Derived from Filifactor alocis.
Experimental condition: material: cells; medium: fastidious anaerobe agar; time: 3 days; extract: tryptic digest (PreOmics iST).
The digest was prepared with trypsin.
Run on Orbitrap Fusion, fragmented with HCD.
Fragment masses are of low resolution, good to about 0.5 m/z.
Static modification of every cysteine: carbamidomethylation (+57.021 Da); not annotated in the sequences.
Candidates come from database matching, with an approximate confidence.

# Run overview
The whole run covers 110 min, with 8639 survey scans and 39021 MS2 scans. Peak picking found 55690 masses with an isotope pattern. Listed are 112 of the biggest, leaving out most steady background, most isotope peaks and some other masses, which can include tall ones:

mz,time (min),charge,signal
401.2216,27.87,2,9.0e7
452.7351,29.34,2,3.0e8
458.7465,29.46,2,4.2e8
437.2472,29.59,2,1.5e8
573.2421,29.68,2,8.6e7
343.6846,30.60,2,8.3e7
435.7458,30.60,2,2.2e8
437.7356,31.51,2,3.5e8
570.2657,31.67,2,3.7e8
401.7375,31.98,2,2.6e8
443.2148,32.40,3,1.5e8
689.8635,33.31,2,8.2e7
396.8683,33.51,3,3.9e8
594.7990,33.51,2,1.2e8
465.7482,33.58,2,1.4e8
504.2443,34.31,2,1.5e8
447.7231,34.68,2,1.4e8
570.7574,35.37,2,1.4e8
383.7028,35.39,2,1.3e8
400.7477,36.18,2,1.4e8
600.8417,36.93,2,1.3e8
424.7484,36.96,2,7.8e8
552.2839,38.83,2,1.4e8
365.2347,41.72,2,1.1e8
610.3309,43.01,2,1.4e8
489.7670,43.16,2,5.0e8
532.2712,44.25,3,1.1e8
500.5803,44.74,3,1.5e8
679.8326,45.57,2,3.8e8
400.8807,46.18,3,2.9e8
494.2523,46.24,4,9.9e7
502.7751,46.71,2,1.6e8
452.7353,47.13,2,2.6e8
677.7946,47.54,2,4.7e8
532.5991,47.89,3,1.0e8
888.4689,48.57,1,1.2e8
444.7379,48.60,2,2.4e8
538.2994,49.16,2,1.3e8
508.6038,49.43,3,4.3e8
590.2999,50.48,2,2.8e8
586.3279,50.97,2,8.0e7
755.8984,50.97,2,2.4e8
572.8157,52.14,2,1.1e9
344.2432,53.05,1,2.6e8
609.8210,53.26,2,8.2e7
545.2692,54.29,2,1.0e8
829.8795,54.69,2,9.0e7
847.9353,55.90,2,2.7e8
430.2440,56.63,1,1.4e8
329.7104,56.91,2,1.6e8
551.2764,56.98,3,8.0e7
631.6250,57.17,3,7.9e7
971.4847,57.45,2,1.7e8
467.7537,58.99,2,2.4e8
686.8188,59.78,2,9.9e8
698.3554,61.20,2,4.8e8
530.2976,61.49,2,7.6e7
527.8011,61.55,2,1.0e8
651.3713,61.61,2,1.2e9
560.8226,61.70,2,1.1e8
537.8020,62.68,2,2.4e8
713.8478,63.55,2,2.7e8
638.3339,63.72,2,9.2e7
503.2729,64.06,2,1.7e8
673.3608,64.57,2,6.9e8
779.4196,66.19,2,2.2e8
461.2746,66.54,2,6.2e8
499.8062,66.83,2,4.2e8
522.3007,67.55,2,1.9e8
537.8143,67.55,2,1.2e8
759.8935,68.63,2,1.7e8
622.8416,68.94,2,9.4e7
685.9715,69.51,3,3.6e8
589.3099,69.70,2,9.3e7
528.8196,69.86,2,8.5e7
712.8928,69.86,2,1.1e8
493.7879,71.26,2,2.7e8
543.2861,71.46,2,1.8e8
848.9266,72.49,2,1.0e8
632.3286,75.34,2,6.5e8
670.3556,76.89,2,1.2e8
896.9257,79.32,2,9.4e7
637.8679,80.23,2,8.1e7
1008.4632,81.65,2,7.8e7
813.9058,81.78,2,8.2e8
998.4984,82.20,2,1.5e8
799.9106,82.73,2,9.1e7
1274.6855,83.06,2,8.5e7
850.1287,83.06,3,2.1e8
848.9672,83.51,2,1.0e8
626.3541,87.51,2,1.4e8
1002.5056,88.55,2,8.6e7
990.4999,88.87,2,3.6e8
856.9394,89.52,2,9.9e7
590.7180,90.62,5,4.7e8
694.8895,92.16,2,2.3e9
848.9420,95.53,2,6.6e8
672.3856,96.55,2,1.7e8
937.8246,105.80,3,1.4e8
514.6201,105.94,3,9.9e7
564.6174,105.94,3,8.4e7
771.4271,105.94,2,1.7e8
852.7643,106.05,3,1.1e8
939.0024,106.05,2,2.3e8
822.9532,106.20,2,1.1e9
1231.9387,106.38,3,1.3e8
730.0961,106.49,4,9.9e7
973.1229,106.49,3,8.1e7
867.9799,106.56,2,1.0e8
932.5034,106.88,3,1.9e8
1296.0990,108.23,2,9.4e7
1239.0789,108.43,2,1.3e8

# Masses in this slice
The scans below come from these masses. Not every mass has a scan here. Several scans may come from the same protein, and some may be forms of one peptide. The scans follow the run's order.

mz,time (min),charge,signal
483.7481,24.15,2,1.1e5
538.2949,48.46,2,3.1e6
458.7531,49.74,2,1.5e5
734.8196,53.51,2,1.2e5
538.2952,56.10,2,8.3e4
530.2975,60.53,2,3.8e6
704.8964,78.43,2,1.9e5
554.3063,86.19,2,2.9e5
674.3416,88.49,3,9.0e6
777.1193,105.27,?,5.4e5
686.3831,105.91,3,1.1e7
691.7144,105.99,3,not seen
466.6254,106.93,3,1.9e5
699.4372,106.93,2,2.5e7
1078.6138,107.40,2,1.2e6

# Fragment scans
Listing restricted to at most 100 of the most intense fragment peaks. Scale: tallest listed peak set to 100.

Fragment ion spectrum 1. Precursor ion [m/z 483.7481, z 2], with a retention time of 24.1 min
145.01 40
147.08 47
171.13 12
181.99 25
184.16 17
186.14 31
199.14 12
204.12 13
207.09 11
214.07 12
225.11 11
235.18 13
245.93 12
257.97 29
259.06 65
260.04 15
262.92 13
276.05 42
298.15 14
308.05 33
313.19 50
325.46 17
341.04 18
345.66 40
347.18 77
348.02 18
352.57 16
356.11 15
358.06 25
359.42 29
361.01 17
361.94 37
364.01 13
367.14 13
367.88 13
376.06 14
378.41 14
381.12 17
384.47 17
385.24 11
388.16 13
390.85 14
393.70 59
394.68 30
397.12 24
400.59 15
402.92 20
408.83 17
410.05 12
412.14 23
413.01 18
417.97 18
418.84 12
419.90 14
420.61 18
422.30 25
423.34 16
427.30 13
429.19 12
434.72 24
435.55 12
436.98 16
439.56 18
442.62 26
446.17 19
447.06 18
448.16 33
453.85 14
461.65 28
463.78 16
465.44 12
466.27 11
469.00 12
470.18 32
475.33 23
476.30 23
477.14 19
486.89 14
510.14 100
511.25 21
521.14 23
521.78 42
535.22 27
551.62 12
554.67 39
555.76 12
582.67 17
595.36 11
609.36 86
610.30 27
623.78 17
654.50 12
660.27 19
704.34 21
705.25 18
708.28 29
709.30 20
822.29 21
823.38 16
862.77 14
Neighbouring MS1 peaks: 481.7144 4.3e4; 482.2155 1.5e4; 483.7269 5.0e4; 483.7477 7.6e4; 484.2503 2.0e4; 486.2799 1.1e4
Peptide matches:
#1 SGNVVYAEK - firm, 99%
Peak identities:
510.14  y4
609.36  y5
347.18  y3
259.06  b3
147.08  y1
276.05  y2
145.01  b2
708.28  y6
610.30  y5+i
358.06  b4
511.25  y4+i

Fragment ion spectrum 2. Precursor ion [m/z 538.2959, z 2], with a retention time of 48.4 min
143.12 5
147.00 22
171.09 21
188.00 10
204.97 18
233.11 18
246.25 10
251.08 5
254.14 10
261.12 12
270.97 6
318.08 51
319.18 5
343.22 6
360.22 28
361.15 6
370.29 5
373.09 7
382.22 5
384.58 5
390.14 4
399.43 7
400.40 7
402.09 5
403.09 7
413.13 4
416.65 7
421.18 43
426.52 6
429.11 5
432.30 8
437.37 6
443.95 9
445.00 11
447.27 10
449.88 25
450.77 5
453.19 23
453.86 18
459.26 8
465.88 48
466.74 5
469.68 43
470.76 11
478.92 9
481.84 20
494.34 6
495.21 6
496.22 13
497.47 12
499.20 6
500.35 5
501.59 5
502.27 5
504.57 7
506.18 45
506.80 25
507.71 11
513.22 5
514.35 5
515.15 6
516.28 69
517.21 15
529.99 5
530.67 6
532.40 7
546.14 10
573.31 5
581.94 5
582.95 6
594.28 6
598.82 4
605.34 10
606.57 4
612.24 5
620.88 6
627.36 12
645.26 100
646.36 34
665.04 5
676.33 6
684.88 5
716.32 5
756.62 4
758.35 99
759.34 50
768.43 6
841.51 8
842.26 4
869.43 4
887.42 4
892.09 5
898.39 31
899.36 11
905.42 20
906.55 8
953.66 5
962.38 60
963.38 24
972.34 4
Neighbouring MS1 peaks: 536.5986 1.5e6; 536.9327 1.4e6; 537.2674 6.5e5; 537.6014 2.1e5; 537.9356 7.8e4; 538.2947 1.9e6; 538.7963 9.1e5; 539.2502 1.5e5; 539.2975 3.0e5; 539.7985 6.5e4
Peptide matches:
#1 LGM[Oxidation]LEGVNVK - firm, 99%
Peak identities:
645.26  y6
758.35  y7
516.28  y5
962.38  y9
318.08  b3
759.34  y7+i
646.36  y6+i
360.22  y3
963.38  y9+i
453.19  y8(2+)
147.00  y1
171.09  b2
905.42  y8
481.84  y9(2+)
517.21  y5+i
246.25  y2
906.55  y8+i
459.26  y4
403.09  a4
343.22  y3-NH3
361.15  y3+i
499.20  y5-NH3
716.32  b7
143.12  a2
413.13  b4-H2O
887.42  y8-H2O

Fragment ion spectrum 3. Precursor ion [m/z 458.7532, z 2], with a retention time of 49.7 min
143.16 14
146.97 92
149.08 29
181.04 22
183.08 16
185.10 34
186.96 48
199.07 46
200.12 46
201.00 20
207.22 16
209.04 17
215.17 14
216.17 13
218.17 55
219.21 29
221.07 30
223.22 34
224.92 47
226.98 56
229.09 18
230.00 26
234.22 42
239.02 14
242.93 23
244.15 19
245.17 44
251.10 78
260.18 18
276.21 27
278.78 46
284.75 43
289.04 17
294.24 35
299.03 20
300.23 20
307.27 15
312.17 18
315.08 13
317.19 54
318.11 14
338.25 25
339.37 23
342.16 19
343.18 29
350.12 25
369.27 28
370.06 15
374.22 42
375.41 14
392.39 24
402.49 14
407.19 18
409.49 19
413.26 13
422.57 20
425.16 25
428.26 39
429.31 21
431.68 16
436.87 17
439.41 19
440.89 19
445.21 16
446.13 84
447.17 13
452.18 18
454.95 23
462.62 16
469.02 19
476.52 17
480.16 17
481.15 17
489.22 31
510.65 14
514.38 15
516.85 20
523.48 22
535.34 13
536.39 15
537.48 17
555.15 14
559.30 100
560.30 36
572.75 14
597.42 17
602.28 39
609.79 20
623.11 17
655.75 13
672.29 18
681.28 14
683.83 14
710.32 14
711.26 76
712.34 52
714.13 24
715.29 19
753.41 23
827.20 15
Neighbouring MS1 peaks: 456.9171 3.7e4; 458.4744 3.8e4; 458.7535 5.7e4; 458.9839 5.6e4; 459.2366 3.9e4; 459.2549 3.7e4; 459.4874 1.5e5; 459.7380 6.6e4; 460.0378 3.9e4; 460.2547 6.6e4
Peptide matches:
#1 EDIIEVAK - good, 85%
Peak identities:
559.30  y5
146.97  y1
446.13  y4
226.98  b2-H2O
218.17  y2
317.19  y3
200.12  y2-H2O
245.17  b2
560.30  y5+i
672.29  y6
681.28  b6-H2O
447.17  y4+i

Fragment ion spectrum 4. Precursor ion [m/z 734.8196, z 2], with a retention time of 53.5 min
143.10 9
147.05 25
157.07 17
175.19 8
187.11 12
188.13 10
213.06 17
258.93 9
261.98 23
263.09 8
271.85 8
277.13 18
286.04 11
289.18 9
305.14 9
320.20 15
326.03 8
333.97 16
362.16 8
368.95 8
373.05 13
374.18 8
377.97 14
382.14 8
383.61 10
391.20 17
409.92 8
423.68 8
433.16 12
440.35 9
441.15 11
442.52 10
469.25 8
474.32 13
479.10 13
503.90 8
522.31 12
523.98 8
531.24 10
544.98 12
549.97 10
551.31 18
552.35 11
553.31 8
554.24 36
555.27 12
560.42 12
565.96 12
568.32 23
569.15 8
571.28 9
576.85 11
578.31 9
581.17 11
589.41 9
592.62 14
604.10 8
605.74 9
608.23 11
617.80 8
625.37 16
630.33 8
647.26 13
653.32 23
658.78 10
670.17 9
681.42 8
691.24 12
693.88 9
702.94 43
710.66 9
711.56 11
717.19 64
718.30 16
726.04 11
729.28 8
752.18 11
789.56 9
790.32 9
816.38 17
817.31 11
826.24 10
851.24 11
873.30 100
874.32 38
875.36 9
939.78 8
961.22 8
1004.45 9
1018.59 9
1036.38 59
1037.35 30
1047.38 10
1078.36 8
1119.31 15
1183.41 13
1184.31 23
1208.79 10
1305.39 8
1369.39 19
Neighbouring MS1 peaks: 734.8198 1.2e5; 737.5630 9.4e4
Peptide matches:
#1 VGEM[Oxidation]YGVYYEDK - firm, 99%
Peak identities:
873.30  y7
717.19  y5
1036.38  y8
874.32  y7+i
554.24  y4
1037.35  y8+i
147.05  y1
653.32  b6
261.98  y2
1369.39  y11
157.07  b2
391.20  y3
816.38  y6
718.30  y5+i
1183.41  y9
433.16  b4
555.27  y4+i
752.18  b7
726.04  precursor-H2O(2+)
817.31  y6+i
286.04  b3
578.31  b5-H2O
1305.39  b11-NH3
1078.36  b9

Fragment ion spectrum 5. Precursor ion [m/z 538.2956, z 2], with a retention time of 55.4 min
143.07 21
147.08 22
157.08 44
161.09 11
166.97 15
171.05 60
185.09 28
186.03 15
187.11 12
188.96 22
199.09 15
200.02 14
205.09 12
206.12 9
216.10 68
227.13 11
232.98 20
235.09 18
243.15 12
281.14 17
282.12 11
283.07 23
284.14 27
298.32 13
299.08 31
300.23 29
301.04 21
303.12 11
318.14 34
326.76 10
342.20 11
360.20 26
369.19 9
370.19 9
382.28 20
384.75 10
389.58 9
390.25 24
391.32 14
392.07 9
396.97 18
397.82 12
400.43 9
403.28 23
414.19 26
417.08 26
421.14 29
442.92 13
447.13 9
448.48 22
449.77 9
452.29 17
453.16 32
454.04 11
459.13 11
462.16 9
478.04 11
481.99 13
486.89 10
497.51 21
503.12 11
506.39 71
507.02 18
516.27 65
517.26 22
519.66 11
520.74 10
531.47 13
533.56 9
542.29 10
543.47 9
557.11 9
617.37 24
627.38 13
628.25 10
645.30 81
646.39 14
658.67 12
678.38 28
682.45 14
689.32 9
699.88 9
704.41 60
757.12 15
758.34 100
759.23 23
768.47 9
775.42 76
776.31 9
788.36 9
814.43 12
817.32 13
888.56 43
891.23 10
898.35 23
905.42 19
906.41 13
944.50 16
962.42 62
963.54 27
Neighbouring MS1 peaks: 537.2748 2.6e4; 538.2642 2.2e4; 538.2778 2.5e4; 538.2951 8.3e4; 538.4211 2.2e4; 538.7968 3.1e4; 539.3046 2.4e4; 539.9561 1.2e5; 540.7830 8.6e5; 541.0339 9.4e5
Same precursor as scan 2, but 7 min later. Recurring here: scan 2's y1, y3, y5, y6, y7, y8, y8(2+) and y9.
Peptide matches:
#1 LGM[Oxidation]LEGVNVK - firm, 99%
Peak identities:
758.34  y7
645.30  y6
516.27  y5
962.42  y9
171.05  b2
318.14  b3
453.16  y8(2+)
963.54  y9+i
360.20  y3
759.23  y7+i
147.08  y1
517.26  y5+i
143.07  a2
905.42  y8
646.39  y6+i
906.41  y8+i
342.20  y3-H2O

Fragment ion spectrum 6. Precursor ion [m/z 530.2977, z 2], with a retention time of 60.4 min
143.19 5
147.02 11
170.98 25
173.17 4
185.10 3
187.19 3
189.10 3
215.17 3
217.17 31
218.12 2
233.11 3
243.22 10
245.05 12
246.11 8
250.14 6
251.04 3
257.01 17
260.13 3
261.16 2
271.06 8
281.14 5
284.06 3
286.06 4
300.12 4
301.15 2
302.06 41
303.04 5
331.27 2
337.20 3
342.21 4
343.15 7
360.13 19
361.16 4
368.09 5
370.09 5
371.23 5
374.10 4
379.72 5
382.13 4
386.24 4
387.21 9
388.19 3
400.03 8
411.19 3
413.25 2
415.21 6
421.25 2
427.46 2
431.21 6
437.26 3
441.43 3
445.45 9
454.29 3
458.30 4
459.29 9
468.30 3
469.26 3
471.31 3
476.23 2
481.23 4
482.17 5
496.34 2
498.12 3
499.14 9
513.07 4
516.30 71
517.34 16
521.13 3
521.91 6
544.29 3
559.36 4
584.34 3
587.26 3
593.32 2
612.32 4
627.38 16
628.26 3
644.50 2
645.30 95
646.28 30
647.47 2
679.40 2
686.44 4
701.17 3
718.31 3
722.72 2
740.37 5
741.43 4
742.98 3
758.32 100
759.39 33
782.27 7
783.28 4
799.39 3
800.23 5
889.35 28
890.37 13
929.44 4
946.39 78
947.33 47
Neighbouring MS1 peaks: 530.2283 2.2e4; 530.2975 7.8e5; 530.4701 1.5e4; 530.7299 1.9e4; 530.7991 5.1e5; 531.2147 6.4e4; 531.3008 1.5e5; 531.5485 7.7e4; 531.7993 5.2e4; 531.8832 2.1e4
Against scan 5, the neutral mass is about 16.00 Da lighter. Recurring here: that scan's b2, y1, y3, y5, y6 and y7. Shifted by that mass, divided by the ion's charge: that scan's b3 to 302.06, y8 to 889.35, y8(2+) to 445.45, y9 to 946.39.
Peptide matches:
#1 LGMLEGVNVK - firm, 99%
Peak identities:
758.32  y7
645.30  y6
946.39  y9
516.30  y5
947.33  y9+i
302.06  b3
759.39  y7+i
646.28  y6+i
889.35  y8
170.98  b2
360.13  y3
517.34  y5+i
890.37  y8+i
147.02  y1
499.14  y5-NH3
445.45  y8(2+)
387.21  a4
459.29  y4
246.11  y2
343.15  y3-NH3
415.21  b4
740.37  y7-H2O
361.16  y3+i
284.06  b3-H2O
544.29  b5

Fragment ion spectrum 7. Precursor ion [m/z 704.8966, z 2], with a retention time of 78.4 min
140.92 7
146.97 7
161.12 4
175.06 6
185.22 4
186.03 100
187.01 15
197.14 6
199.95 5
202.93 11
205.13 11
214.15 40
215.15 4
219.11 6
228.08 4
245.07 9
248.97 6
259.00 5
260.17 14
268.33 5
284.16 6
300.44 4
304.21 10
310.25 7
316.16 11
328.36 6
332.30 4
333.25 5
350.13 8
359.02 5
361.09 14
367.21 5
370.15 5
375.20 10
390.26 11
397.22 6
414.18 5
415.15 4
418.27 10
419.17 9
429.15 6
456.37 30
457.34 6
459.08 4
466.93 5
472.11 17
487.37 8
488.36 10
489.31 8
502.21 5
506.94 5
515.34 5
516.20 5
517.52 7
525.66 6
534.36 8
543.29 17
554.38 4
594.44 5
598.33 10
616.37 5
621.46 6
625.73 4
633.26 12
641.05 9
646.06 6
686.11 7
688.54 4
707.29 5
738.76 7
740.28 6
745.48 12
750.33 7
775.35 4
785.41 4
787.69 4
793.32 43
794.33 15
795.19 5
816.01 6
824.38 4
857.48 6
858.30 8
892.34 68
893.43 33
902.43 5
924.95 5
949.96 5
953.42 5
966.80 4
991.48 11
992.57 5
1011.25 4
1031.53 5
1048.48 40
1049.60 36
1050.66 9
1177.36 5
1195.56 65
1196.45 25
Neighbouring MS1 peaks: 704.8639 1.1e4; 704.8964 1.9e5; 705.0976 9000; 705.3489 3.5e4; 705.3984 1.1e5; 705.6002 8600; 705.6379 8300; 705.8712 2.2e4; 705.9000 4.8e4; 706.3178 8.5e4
Peptide matches:
#1 NVFGVVSYSPVIK - firm, 99%
Peak identities:
186.03  a2
892.34  y8
1195.56  y11
793.32  y7
1048.48  y10
214.15  b2
893.43  y8+i
456.37  y4
1196.45  y11+i
543.29  y5
794.33  y7+i
361.09  b3
260.17  y2
991.48  y9
598.33  y11(2+) or b6-H2O
418.27  b4
146.97  y1
457.34  y4+i
1031.53  y10-NH3
616.37  b6
992.57  y9+i
953.42  b9
775.35  y7-H2O

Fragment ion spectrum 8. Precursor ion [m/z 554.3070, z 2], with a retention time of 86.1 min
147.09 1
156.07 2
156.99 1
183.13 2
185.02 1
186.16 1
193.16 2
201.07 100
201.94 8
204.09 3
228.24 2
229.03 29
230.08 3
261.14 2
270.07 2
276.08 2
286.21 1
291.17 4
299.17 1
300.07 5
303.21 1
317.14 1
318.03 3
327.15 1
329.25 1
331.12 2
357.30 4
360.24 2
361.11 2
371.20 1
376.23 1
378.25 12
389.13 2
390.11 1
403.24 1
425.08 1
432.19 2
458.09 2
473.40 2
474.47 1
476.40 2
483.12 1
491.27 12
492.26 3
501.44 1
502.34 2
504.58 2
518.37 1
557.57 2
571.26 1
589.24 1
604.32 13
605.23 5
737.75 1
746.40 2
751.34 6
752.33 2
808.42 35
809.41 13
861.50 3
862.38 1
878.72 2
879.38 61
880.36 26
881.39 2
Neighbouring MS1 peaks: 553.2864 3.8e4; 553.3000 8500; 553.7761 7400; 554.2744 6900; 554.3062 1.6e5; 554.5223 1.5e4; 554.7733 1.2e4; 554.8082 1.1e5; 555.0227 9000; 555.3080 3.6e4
Peptide matches:
#1 DIAGFLLSSGK - firm, 99%
Peak identities:
201.07  a2
879.38  y9
808.42  y8
229.03  b2
880.36  y9+i
809.41  y8+i
604.32  y6
378.25  y4
491.27  y5
751.34  y7
300.07  b3
605.23  y6+i
291.17  y3
492.26  y5+i
204.09  y2
861.50  y9-H2O
360.24  y4-H2O
752.33  y7+i
862.38  y9-H2O+i

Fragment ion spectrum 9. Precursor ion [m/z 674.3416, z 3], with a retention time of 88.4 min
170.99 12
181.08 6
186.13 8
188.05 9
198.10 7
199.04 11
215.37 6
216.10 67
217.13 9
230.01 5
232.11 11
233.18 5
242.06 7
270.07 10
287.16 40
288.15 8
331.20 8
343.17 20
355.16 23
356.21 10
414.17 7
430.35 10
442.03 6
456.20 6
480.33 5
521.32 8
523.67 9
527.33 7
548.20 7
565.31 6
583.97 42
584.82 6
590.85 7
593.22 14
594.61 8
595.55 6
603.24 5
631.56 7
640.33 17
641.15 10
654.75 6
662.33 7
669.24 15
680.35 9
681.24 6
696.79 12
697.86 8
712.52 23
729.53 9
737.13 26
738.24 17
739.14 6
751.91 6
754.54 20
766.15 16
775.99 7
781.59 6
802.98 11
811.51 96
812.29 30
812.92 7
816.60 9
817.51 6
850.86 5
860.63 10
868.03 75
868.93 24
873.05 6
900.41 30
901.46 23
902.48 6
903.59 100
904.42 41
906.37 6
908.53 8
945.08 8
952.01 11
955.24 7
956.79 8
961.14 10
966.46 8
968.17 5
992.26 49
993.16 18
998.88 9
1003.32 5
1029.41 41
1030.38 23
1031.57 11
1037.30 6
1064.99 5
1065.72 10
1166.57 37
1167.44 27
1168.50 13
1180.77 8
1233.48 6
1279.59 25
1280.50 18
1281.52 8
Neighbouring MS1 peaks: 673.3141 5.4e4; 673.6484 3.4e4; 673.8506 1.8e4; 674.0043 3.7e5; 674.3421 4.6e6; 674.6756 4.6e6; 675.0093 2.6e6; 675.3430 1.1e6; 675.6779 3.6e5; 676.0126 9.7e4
Peptide matches:
#1 TNALNDILHEYGSYVVGR - firm, 99%
Peak identities:
903.59  y16(2+)
811.51  y14(2+)
868.03  y15(2+)
216.10  b2
992.26  b9
583.97  y10(2+)
1029.41  y9
287.16  b3
1166.57  y10
900.41  y8
1167.44  y10+i
737.13  y7
1279.59  y11
1030.38  y9+i
754.54  y13(2+)
1280.50  y11+i
993.16  b9+i
640.33  y11(2+)
593.22  y5
696.79  y12(2+)
199.04  b2-NH3
232.11  y2
270.07  b3-NH3
430.35  y4
188.05  a2
680.35  y6
331.20  y3
198.10  b2-H2O

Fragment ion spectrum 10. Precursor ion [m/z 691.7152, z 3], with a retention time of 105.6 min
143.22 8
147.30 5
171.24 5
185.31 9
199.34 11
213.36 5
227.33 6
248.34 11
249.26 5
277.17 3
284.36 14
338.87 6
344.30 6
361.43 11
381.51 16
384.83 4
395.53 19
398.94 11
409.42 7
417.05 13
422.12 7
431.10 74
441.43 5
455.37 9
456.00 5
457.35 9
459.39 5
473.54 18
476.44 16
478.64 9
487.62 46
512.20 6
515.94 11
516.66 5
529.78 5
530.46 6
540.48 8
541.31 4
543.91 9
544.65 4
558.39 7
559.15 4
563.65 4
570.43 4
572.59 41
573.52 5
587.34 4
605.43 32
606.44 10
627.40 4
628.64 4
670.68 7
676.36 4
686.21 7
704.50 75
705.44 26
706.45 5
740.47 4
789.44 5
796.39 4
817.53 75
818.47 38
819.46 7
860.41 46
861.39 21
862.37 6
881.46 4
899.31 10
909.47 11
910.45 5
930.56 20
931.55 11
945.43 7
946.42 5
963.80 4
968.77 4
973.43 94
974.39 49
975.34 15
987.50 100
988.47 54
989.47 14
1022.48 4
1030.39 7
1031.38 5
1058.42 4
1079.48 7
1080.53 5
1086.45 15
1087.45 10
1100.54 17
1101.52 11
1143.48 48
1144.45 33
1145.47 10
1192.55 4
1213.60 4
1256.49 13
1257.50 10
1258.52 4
Peptide matches:
#1 M[Oxidation]EENRLALIGIIVEDLTK - firm, 99%
Peak identities:
987.50  y9
973.43  b8
817.53  y7
704.50  y6
431.10  b7(2+)
988.47  y9+i
974.39  b8+i
1143.48  b10
860.41  b7
487.62  b8(2+)
572.59  b10(2+)
818.47  y7+i
1144.45  b10+i
605.43  y5
705.44  y6+i
861.39  b7+i
930.56  y8
395.53  b6(2+)
1100.54  y10
476.44  y4
1086.45  b9
1256.49  b11
248.34  y2
1101.52  y10+i
361.43  y3
931.55  y8+i
899.31  y16(2+)
1257.50  b11+i
606.44  y5+i
1087.45  b9+i
543.91  b9(2+)
789.44  b6
147.30  y1
1213.60  y11
587.34  y5-H2O
676.36  b5
277.17  b2

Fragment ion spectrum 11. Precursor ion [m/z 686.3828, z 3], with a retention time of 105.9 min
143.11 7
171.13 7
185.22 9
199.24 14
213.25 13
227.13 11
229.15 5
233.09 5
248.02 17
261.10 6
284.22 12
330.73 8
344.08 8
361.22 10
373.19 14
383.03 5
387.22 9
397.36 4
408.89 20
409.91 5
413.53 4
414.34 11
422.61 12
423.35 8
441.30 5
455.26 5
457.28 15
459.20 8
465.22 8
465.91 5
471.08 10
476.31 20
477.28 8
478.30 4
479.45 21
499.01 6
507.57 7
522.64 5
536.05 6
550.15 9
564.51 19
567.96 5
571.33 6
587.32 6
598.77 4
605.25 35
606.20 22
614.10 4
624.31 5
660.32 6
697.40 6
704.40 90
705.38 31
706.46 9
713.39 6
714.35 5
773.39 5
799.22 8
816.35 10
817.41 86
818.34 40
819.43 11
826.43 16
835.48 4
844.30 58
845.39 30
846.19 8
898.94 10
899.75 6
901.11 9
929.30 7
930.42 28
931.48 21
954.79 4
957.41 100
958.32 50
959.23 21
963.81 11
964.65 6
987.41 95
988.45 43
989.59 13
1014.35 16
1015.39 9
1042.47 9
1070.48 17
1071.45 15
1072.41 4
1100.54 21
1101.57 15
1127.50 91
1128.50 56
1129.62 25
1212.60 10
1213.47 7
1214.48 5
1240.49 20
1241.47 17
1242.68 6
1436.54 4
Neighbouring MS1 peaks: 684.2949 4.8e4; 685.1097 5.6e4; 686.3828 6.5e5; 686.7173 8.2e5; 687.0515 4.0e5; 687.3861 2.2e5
Relative to scan 10, this peptide measures about 16.00 Da lighter. Recurring here: that scan's y4, y5, y6, y7, y8, y9, y10 and y16(2+). Shifted by that mass, divided by the ion's charge: scan 10's b2 to 261.10, b5 to 660.32, b6 to 773.39, b6(2+) to 387.22, b7 to 844.30.
Peptide matches:
#1 MEENRLALIGIIVEDLTK - firm, 99%
Peak identities:
957.41  b8
987.41  y9
1127.50  b10
704.40  y6
817.41  y7
844.30  b7
1128.50  b10+i
958.32  b8+i
988.45  y9+i
818.34  y7+i
605.25  y5
705.38  y6+i
845.39  b7+i
930.42  y8
479.45  b8(2+)
931.48  y8+i
1100.54  y10
1240.49  b11
476.31  y4
564.51  b10(2+)
248.02  y2
1070.48  b9
1241.47  b11+i
1101.57  y10+i
422.61  b7(2+)
963.81  y17(2+)
898.94  y16(2+)
361.22  y3
816.35  a7
387.22  b6(2+)
330.73  b5(2+)
477.28  y4+i
459.20  y4-NH3
261.10  b2
660.32  b5
773.39  b6
233.09  a2

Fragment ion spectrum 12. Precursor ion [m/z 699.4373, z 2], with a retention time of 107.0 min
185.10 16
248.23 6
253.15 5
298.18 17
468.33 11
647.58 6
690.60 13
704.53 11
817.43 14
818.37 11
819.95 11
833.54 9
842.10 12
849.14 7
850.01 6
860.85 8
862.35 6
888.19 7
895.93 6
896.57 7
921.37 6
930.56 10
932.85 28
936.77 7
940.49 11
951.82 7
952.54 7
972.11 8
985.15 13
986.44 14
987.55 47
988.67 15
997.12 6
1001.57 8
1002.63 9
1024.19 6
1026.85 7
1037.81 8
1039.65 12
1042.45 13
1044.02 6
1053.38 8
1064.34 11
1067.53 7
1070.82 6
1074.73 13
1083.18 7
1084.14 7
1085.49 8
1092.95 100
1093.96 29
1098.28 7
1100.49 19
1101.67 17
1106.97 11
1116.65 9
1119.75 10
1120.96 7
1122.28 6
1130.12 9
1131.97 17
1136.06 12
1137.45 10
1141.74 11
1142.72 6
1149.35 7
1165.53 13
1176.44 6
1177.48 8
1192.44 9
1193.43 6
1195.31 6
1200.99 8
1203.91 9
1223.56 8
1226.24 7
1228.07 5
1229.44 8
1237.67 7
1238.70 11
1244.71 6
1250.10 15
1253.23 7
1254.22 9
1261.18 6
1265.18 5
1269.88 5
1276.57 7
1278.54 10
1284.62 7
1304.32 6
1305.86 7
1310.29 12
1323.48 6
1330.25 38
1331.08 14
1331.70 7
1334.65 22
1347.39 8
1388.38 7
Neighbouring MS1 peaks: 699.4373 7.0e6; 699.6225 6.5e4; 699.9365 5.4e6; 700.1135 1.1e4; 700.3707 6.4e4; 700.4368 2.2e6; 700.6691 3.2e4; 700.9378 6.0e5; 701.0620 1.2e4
Against scan 11, the neutral mass is about 659.27 Da lighter. Shared peaks include that scan's y2, y7, y8, y9 and y10. Shifted by that mass: that scan's b7 to 185.10 (b2 here), b8 to 298.18 (b3 here), b10 to 468.33 (b5 here).
Peptide matches:
#1 LALIGIIVEDLTK - good, 90%
Peak identities:
987.55  y9
1100.49  y10
1101.67  y10+i
298.18  b3
185.10  b2
988.67  y9+i
817.43  y7
690.60  precursor-H2O(2+)
468.33  b5
930.56  y8
248.23  y2

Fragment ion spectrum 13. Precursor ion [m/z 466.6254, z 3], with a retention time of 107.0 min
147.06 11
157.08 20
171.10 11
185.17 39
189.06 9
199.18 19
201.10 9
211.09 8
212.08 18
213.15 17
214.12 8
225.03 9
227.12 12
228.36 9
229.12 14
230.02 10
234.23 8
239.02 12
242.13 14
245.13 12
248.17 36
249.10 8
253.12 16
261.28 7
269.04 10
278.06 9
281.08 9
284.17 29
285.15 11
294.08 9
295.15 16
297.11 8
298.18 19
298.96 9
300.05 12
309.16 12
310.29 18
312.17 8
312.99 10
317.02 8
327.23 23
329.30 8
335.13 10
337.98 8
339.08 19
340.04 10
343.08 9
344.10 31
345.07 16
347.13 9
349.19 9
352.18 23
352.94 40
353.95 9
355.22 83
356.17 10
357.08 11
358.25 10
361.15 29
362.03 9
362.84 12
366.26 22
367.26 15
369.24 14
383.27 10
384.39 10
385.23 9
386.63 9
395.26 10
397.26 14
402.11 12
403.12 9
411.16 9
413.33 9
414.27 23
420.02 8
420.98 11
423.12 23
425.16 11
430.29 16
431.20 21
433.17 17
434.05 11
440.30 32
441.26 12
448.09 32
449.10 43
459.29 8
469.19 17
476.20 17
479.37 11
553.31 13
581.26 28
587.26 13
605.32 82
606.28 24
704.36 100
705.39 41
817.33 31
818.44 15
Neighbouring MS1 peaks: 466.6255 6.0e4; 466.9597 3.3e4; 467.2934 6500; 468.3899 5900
The same neutral mass as scan 12, in a different charge state and at about the same time. Shared peaks include that scan's b2, b3, y2 and y7.
Peptide matches:
#1 LALIGIIVEDLTK - firm, 99%
Peak identities:
704.36  y6
605.32  y5
705.39  y6+i
352.94  y6(2+)
185.17  b2
248.17  y2
817.33  y7
361.15  y3
581.26  b6
606.28  y5+i
157.08  a2
298.18  b3
476.20  y4
818.44  y7+i
397.26  b8(2+)
147.06  y1
362.03  y3+i
411.16  b4

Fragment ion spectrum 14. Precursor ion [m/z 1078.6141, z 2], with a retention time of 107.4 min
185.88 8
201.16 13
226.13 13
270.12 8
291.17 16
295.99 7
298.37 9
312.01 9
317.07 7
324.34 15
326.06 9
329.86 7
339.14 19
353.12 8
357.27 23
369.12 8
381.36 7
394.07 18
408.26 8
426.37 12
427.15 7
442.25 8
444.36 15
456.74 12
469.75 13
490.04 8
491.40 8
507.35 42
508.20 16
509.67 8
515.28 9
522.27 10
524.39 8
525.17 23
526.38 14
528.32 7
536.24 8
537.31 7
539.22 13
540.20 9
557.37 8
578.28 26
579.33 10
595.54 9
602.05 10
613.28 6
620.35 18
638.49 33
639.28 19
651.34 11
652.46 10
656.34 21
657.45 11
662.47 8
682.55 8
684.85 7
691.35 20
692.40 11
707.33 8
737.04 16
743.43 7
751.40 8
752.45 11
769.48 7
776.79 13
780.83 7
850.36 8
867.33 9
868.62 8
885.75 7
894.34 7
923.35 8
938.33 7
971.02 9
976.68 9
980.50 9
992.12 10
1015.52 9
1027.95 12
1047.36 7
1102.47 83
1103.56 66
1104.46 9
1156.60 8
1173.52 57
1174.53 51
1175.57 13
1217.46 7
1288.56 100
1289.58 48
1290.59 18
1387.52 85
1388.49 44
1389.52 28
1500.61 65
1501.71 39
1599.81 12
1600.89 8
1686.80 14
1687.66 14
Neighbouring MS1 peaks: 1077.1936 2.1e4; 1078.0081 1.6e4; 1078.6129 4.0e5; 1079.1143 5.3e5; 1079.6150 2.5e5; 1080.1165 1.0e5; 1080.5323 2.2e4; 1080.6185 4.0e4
Peptide matches:
#1 GVSLISVIVDAPTNVISSLSGK - firm, 99%
Peak identities:
1288.56  y13
1387.52  y14
1102.47  y11
1103.56  y11+i
1500.61  y15
1173.52  y12
1174.53  y12+i
1289.58  y13+i
1388.49  y14+i
1501.71  y15+i
638.49  b7-H2O
578.28  y6
357.27  b4
656.34  b7
691.35  y7
339.14  b4-H2O
291.17  y3
1686.80  y17
1687.66  y17+i
226.13  b3-H2O
539.22  b6-H2O
1599.81  y16
692.40  y7+i
657.45  b7+i
579.33  y6+i
491.40  y5
442.25  a5
557.37  b6
751.40  b8-H2O
850.36  b9-H2O
868.62  b9
1600.89  y16+i
1156.60  y12-NH3
769.48  b8

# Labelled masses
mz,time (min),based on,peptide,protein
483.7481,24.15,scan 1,SGNVVYAEK,thiI
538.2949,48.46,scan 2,LGM[Oxidation]LEGVNVK,Iron-only hydrogenase system regulator (D6GSP8)
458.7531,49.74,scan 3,EDIIEVAK,thiI
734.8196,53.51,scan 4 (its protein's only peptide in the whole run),VGEM[Oxidation]YGVYYEDK,Uncharacterized protein (D6GQD3) (rests on one peptide)
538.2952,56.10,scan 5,LGM[Oxidation]LEGVNVK,Iron-only hydrogenase system regulator (D6GSP8)
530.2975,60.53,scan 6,LGMLEGVNVK,Iron-only hydrogenase system regulator (D6GSP8)
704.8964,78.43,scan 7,NVFGVVSYSPVIK,thiI
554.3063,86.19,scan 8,DIAGFLLSSGK,thiI
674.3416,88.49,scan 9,TNALNDILHEYGSYVVGR,Iron-only hydrogenase system regulator (D6GSP8)
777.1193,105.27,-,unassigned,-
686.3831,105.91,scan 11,MEENRLALIGIIVEDLTK,Iron-only hydrogenase system regulator (D6GSP8)
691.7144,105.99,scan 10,M[Oxidation]EENRLALIGIIVEDLTK,Iron-only hydrogenase system regulator (D6GSP8)
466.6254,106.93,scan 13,LALIGIIVEDLTK,Iron-only hydrogenase system regulator (D6GSP8)
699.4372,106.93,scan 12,LALIGIIVEDLTK,Iron-only hydrogenase system regulator (D6GSP8)
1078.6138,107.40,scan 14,GVSLISVIVDAPTNVISSLSGK,Iron-only hydrogenase system regulator (D6GSP8)

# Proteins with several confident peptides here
- Scans 1, 3, 7 and 8: 4 peptides of Probable tRNA sulfurtransferase (thiI, D6GRT1). These scans cover residues 67-79, 128-138, 159-167 and 325-332 of its 395 residues.
- Scans 2, 5, 6, 9, 10, 11, 12, 13 and 14: 5 peptides of Iron-only hydrogenase system regulator (HMPREF0389_01135, D6GSP8). These scans cover residues 1-36 and 45-76 of its 84 residues.